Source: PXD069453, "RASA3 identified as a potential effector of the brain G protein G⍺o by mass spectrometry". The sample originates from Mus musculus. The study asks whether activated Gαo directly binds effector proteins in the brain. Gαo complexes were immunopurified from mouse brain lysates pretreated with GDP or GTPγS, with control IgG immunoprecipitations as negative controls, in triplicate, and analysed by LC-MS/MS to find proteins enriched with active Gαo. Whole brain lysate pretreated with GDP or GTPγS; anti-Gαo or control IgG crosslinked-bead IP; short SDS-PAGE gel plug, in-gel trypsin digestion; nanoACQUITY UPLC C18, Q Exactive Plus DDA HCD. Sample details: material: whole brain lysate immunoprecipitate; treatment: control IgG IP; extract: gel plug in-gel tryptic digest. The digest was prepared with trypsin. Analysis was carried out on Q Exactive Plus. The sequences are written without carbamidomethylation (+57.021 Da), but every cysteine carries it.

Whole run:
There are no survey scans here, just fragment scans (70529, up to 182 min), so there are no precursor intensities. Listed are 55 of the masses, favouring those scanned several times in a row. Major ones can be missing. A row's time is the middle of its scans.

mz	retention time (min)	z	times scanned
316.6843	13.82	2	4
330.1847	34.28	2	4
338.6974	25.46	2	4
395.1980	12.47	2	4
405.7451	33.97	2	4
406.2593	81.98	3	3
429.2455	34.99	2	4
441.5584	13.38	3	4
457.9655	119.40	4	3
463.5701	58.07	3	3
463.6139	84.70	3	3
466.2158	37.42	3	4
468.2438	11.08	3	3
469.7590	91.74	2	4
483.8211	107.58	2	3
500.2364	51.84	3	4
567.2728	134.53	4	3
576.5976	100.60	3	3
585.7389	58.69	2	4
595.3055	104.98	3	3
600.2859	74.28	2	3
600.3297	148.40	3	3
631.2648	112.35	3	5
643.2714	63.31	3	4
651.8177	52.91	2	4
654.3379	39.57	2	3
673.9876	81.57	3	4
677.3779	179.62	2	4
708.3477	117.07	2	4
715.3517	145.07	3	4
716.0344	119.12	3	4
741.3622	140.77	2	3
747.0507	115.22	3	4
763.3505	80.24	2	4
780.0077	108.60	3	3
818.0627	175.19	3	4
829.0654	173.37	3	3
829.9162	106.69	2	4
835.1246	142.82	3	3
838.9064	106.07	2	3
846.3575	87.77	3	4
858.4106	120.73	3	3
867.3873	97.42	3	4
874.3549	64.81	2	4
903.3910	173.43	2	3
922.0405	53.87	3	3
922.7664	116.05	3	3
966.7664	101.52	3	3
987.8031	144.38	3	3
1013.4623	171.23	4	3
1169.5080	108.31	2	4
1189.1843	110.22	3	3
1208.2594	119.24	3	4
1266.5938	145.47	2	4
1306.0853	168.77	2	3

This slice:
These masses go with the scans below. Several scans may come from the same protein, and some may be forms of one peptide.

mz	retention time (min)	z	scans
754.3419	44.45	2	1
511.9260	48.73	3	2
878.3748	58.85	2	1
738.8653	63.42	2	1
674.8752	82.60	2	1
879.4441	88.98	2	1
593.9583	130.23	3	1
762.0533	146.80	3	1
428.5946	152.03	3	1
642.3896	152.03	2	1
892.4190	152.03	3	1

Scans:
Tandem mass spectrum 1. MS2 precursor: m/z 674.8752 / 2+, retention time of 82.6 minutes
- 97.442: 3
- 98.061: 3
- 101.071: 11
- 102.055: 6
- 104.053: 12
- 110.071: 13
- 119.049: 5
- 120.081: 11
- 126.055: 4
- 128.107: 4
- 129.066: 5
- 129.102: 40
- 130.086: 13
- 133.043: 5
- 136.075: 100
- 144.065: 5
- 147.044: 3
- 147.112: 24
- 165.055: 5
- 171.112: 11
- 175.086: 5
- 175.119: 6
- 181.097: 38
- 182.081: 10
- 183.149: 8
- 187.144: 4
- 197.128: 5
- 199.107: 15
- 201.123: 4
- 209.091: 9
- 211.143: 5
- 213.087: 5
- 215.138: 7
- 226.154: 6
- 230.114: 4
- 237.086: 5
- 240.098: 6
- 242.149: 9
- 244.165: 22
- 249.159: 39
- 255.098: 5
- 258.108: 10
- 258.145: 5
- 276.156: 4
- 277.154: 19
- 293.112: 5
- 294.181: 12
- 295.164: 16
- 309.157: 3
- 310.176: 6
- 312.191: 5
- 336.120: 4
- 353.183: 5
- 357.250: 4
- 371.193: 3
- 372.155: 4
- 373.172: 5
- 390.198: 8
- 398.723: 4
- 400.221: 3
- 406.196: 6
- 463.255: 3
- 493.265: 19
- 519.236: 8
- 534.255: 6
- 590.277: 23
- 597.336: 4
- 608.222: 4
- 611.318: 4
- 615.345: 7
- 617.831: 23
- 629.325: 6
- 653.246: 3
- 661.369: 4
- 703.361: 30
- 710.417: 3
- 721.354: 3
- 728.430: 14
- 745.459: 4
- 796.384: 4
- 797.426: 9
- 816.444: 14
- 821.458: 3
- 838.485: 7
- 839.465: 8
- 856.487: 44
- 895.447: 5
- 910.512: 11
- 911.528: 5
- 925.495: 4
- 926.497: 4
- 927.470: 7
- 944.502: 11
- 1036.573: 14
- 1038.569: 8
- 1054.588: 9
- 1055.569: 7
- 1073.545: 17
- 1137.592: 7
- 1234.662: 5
Possible peptides: unassigned
A peptide near this m/z would explain some peaks: LYEQILAENEK, 2+, precursor 675.35. Ions: y1 147.11, y2 276.16, b2 277.15, y3 390.20, b3 406.20, b4 534.26, y5 590.28, y6 703.36, y7 816.44, y8 944.50, y9 1073.55

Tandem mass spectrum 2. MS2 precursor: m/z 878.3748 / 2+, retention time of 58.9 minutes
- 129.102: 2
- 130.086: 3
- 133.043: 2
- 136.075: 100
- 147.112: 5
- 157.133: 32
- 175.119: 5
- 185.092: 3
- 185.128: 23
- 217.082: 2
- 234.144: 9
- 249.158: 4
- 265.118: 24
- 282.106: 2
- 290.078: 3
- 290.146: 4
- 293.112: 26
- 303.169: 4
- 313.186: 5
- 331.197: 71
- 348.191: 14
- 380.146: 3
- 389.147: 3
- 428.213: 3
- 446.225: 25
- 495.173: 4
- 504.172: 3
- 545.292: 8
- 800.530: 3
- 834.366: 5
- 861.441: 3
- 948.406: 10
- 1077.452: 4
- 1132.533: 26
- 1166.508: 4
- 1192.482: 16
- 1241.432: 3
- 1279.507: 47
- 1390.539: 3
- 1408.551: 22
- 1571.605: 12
Possible peptides:
#1 ALYESDENCEVDPSK | 99%
Explained peaks:
y1-H2O 129.10
y1-NH3 130.09
immonium C(cam) 133.04
immonium Y 136.08
y1 147.11
a2 157.13
PS internal 185.09
b2 185.13
ES internal 217.08
y2 234.14
YE-CO internal 265.12
CE internal 290.08
YE internal 293.11
y3-H2O 313.19
y3 331.20
b3 348.19
YES internal 380.15
CEV internal 389.15
y4-H2O 428.21
y4 446.23
YESD internal 495.17
CEVD internal 504.17
y5 545.29
y7 834.37
y8 948.41
y9 1077.45
y10 1192.48
y11 1279.51
y12-H2O 1390.54
y12 1408.55
y13 1571.61

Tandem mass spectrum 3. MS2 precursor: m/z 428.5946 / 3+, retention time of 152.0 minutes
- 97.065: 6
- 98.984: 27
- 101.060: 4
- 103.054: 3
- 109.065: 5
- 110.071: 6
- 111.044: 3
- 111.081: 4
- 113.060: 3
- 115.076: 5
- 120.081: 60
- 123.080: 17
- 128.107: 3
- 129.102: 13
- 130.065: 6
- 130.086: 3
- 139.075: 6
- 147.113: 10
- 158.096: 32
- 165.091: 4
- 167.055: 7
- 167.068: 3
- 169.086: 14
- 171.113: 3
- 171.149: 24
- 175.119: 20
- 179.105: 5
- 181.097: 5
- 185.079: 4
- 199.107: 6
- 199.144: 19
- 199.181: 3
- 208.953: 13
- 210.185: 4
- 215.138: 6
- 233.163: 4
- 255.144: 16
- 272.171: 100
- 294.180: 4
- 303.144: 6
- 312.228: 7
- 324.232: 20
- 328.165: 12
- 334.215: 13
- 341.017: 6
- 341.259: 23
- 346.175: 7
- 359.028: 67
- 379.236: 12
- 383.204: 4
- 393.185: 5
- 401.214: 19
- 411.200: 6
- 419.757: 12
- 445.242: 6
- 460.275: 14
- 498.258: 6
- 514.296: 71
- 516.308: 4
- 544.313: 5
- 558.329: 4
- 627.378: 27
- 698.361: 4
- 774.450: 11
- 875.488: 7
Possible peptides:
#1 VVLPTFILEPR | 99%
Explained peaks:
immonium F 120.08
PT-CO internal 171.11
a2 171.15
y1 175.12
PT-H2O internal 181.10
PT internal 199.11
b2 199.14
y2-NH3 255.14
y2 272.17
b3 312.23
PTF-H2O internal 328.17
PTF internal 346.18
y3-H2O 383.20
y3 401.21
y4 514.30
y5 627.38
y6 774.45
y7 875.49

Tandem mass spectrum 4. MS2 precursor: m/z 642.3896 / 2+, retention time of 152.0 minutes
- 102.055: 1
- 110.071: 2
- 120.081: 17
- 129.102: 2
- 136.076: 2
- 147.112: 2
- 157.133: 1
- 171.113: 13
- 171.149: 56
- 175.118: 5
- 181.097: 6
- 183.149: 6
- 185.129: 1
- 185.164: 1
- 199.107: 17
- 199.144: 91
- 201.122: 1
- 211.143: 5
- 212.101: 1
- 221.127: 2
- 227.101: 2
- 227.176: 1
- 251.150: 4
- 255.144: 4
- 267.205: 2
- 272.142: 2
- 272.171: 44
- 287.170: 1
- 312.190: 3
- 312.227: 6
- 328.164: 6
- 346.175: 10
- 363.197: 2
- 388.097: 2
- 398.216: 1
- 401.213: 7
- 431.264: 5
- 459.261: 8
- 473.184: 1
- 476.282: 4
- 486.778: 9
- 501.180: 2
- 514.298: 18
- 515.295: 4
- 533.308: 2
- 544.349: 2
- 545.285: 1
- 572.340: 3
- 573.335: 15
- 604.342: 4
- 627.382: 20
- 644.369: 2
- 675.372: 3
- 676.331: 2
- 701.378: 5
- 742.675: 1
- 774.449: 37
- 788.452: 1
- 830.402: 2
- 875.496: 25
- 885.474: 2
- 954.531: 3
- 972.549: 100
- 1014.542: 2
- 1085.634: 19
Same neutral mass as scan 3, at another charge and at about the same time. Shared peaks include that scan's b3, y1, y2, y3, y4, y5, y6 and y7.
Possible peptides:
#1 VVLPTFILEPR | 99%
Explained peaks:
immonium E 102.06
immonium F 120.08
PT-CO internal 171.11
a2 171.15
y1 175.12
PT-H2O internal 181.10
LP-CO internal 183.15
PT internal 199.11
b2 199.14
LP internal 211.14
EP internal 227.10
IL internal 227.18
y2-NH3 255.14
y2 272.17
LPT internal 312.19
b3 312.23
PTF-H2O internal 328.16
PTF internal 346.18
y3 401.21
LPTF internal 459.26
y8(2+) 486.78
y4 514.30
PTFIL internal 572.34
y5 627.38
y6 774.45
y7 875.50
y8-H2O 954.53
y8 972.55
y9 1085.63

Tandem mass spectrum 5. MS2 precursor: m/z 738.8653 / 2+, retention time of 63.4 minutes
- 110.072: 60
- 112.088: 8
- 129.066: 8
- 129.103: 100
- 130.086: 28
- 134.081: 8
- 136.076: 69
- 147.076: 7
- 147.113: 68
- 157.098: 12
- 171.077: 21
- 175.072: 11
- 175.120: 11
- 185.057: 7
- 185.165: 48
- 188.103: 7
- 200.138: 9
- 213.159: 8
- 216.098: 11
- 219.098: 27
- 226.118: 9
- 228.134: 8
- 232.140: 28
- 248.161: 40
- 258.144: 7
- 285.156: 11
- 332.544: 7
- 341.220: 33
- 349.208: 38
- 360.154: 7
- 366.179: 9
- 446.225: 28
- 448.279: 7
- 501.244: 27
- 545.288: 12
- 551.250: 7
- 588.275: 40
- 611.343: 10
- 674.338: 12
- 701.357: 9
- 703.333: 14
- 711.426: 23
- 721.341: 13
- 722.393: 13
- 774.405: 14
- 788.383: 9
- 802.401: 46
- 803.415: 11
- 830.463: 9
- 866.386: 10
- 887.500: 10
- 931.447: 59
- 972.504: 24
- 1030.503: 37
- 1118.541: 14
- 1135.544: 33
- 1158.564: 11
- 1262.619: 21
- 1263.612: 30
Possible peptides:
#1 DSGSDKLYYVTTK | 99%
Explained peaks:
y1-H2O 129.10
y1-NH3 130.09
immonium Y 136.08
y1 147.11
a2 175.07
b2-H2O 185.06
y2 248.16
y3 349.21
y4 448.28
y5 611.34
b7 703.33
y6 774.41
b8 866.39
y7 887.50

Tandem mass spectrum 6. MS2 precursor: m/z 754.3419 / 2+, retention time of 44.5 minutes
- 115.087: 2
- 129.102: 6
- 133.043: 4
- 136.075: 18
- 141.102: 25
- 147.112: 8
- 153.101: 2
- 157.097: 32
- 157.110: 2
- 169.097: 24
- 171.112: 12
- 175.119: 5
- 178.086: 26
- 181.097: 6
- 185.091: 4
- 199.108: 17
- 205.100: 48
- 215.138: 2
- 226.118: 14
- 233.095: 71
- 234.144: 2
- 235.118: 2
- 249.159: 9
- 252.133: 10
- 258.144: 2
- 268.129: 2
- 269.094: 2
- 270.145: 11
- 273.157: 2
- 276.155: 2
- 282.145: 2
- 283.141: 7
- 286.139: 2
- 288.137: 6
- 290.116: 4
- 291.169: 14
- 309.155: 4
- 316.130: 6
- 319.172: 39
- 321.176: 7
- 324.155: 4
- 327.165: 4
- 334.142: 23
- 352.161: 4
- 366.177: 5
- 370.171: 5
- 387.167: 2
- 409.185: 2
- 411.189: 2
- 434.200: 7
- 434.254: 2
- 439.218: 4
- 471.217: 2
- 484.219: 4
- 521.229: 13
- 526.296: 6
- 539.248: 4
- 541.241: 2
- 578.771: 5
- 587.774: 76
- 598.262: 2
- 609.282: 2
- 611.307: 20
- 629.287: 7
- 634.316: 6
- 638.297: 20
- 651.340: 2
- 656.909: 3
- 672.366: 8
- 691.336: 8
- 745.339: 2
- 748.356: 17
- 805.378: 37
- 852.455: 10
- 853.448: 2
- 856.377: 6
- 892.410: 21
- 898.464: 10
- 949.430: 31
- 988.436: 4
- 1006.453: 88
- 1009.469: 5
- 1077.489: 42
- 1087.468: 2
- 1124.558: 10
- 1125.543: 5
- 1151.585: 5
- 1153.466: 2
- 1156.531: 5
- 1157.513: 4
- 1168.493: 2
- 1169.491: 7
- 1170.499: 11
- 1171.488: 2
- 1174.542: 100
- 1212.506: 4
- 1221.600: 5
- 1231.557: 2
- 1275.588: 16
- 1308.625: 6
Possible peptides:
#1 TMTPAGGSGGGLSDSGR | 99%
Explained peaks:
PA-CO internal 141.10
y1-H2O 157.11
PA internal 169.10
GL internal 171.11
y1 175.12
TP-H2O internal 181.10
TP internal 199.11
a2 205.10
PAG internal 226.12
b2 233.10
TPA-H2O internal 252.13
GLS internal 258.14
TPA internal 270.15
PAGG internal 283.14
b3-H2O 316.13
y3 319.17
TPAG internal 327.17
b3 334.14
PAGGS internal 370.17
y4 434.20
b5-H2O 484.22
y5 521.23
y13(2+) 539.25
b6-H2O 541.24
y14-H2O(2+) 578.77
y14(2+) 587.77
b7-H2O 598.26
y15-H2O(2+) 629.29
y6 634.32
y15(2+) 638.30
y7 691.34
p-H2O(2+) 745.34
y8 748.36
y9 805.38
y10 892.41
y11 949.43
y12-H2O 988.44
y12 1006.45
y13 1077.49
y14-H2O 1156.53
y14-NH3 1157.51
y14 1174.54
y15 1275.59

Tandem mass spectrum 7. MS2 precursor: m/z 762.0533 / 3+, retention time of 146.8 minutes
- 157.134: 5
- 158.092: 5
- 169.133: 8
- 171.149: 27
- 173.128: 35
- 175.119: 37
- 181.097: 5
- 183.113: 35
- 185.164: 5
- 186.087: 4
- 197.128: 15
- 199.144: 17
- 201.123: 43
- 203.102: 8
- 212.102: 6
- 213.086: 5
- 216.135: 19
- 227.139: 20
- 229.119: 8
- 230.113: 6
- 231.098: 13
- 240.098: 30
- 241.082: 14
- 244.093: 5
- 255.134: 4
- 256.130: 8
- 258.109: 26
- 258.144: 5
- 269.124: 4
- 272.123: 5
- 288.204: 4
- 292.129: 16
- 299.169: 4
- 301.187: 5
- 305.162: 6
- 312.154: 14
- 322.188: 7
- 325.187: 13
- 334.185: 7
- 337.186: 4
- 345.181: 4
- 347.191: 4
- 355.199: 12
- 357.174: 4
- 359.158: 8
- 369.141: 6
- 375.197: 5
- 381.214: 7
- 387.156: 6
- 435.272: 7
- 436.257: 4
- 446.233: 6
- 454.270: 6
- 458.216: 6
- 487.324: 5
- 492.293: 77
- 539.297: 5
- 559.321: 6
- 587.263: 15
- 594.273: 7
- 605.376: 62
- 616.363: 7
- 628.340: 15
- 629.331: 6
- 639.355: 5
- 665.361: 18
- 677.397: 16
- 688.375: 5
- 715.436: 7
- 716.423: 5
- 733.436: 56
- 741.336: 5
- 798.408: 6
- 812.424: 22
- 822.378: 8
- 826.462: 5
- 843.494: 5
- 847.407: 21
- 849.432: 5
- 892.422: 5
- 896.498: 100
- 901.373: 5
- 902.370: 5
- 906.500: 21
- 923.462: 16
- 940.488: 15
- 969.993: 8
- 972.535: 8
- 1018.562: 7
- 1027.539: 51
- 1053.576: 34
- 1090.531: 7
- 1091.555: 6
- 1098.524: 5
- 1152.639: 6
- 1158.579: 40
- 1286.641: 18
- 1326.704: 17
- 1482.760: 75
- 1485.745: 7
Possible peptides:
#1 VTEQESKPVQMMYQIGLFR | 99%
Explained peaks:
y1-NH3 158.09
PV-CO internal 169.13
a2 173.13
y1 175.12
b2-H2O 183.11
PV internal 197.13
b2 201.12
TE-CO internal 203.10
TE-H2O internal 213.09
SK internal 216.14
EQ-CO internal 230.11
TE internal 231.10
EQ-H2O internal 240.10
EQ internal 258.11
YQ internal 292.13
QIG internal 299.17
y2-NH3 305.16
b3-H2O 312.15
y2 322.19
PVQ internal 325.19
TEQ internal 359.16
y3 435.27
y4 492.29
b5 587.26
y5 605.38
y6 733.44
y7 896.50
y8 1027.54
y9 1158.58
y10 1286.64
y12 1482.76

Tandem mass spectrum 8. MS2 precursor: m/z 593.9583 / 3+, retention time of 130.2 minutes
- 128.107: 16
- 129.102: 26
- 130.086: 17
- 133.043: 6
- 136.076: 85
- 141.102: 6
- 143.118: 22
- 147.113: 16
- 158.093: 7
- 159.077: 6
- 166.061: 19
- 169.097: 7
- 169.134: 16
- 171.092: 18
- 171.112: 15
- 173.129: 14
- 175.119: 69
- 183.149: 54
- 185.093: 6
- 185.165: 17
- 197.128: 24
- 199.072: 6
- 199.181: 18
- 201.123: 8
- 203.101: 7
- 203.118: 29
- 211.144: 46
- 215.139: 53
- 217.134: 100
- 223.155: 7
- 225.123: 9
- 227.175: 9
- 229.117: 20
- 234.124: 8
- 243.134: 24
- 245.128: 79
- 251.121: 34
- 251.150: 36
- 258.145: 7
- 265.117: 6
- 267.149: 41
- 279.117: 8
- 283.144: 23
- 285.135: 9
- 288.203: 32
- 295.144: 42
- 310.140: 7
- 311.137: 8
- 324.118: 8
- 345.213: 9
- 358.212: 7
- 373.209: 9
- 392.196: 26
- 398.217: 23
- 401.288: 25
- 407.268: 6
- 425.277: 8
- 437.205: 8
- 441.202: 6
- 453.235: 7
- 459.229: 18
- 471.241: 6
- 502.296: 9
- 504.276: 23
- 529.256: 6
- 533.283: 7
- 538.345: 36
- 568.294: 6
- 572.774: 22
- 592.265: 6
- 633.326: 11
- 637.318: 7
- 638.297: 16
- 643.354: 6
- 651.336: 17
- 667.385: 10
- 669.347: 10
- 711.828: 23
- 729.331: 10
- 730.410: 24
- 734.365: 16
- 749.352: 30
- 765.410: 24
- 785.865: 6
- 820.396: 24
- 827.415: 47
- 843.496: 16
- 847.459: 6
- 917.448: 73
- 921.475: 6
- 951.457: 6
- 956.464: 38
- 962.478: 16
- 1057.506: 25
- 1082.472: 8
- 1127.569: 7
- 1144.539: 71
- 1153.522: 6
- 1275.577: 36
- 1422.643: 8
Possible peptides:
#1 IPFFMSTECEHLIR | 99%
Explained peaks:
immonium C(cam) 133.04
y1-NH3 158.09
y1 175.12
a2 183.15
b2 211.14
y2 288.20
b3 358.21
PFF internal 392.20
y3 401.29
y8(2+) 529.26
y4 538.35
y9(2+) 572.77
y10(2+) 638.30
y5 667.39
y11(2+) 711.83
y6 827.42
y7 956.46
y8 1057.51
y9 1144.54
y10 1275.58
y11 1422.64

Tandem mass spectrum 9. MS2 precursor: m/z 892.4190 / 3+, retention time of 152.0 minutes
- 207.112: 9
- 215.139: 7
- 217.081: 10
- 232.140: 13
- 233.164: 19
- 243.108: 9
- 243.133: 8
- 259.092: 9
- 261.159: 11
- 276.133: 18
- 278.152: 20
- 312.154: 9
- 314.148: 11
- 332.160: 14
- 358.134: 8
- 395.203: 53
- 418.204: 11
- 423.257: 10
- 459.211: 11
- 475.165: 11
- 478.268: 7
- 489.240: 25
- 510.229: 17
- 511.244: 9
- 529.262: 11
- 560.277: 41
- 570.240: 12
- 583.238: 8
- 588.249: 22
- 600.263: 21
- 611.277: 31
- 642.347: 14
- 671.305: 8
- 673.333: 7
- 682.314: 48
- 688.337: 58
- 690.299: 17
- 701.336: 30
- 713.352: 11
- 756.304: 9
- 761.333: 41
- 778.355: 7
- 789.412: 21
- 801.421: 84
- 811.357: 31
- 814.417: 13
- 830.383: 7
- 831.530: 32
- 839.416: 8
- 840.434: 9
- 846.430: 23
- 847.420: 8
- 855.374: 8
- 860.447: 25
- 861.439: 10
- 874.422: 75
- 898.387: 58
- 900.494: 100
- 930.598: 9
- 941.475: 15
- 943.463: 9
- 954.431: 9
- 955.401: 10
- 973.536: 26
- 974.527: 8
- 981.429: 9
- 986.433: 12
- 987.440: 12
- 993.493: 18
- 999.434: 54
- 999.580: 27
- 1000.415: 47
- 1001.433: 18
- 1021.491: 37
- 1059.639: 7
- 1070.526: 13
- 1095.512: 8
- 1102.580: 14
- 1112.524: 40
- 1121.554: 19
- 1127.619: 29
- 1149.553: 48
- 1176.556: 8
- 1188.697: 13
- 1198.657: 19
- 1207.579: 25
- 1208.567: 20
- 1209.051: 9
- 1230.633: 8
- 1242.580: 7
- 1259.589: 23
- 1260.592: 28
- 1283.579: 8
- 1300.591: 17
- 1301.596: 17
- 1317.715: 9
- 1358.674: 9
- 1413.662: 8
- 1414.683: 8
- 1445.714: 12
Possible peptides: not identified

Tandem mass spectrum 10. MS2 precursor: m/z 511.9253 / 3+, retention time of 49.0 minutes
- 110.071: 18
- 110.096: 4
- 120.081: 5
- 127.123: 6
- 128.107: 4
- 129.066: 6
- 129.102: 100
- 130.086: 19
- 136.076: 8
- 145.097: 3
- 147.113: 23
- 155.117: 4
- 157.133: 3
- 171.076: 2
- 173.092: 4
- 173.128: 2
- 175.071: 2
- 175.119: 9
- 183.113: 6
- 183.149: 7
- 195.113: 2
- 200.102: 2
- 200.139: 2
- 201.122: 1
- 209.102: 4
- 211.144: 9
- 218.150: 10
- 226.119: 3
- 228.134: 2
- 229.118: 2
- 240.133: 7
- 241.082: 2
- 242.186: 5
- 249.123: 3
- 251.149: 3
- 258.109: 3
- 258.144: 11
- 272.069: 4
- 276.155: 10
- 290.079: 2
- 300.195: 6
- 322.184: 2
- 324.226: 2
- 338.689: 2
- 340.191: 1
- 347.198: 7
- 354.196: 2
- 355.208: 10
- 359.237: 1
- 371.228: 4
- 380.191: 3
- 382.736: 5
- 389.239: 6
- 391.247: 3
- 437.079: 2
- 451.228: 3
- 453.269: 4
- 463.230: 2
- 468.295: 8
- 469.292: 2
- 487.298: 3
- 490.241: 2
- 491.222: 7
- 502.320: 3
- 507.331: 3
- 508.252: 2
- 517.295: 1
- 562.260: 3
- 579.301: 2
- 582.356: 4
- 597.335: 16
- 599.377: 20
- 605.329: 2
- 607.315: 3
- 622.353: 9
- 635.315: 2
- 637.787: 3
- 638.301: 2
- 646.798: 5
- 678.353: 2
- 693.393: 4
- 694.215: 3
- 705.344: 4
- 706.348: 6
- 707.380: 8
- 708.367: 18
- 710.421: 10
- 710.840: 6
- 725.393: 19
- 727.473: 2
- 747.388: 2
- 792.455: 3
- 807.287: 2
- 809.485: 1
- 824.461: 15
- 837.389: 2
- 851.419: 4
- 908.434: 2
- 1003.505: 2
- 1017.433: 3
Possible peptides: unknown

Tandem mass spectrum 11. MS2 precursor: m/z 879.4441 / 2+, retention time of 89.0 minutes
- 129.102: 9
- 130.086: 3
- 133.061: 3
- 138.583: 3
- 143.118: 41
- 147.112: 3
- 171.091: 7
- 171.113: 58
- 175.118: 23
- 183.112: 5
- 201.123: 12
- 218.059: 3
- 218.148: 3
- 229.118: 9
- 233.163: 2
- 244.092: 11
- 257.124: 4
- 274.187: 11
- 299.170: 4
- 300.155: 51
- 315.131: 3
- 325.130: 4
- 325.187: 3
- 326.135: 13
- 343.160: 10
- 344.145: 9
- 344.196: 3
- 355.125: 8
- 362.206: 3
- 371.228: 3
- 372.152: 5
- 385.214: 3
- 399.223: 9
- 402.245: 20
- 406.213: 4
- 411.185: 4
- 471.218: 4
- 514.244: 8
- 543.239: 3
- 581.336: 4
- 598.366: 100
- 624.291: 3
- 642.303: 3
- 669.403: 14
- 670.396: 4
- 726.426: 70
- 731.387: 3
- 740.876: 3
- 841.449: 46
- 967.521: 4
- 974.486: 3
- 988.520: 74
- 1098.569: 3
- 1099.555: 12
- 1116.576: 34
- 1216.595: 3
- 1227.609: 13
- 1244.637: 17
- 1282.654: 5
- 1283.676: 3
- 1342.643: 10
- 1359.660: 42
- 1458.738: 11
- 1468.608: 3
Possible peptides:
#1 AVEVDQQFDGAPVQVR | 99%
Explained peaks:
a2 143.12
b2 171.11
y1 175.12
VE-CO internal 201.12
VE internal 229.12
DQ internal 244.09
QQ internal 257.12
y2 274.19
b3 300.16
PVQ internal 325.19
EVD-H2O internal 326.14
VDQ internal 343.16
EVD internal 344.15
a4 371.23
DQQ internal 372.15
b4 399.22
y3 402.25
VDQQ internal 471.22
b5 514.24
y5-NH3 581.34
y5 598.37
b6 642.30
y6 669.40
y7 726.43
y8 841.45
y9 988.52
y10-H2O 1098.57
y10-NH3 1099.56
y10 1116.58
y11-NH3 1227.61
y11 1244.64
y12-NH3 1342.64
y12 1359.66
y13 1458.74

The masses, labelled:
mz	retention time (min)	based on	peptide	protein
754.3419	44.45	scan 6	TMTPAGGSGGGLSDSGR	Lzts3
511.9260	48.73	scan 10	unlabelled	-
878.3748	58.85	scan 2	ALYESDENCEVDPSK	Rasal2
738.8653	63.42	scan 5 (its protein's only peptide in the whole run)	DSGSDKLYYVTTK	Stn1 (rests on one peptide)
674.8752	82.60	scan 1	unlabelled	-
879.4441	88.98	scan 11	AVEVDQQFDGAPVQVR	Avil
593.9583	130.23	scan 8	IPFFMSTECEHLIR	Sik3
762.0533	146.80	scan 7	VTEQESKPVQMMYQIGLFR	SERPINB14 of Gallus gallus, a contaminant
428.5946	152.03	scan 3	VVLPTFILEPR	Osbpl8
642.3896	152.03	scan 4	VVLPTFILEPR	Osbpl8
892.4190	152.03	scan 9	unlabelled	-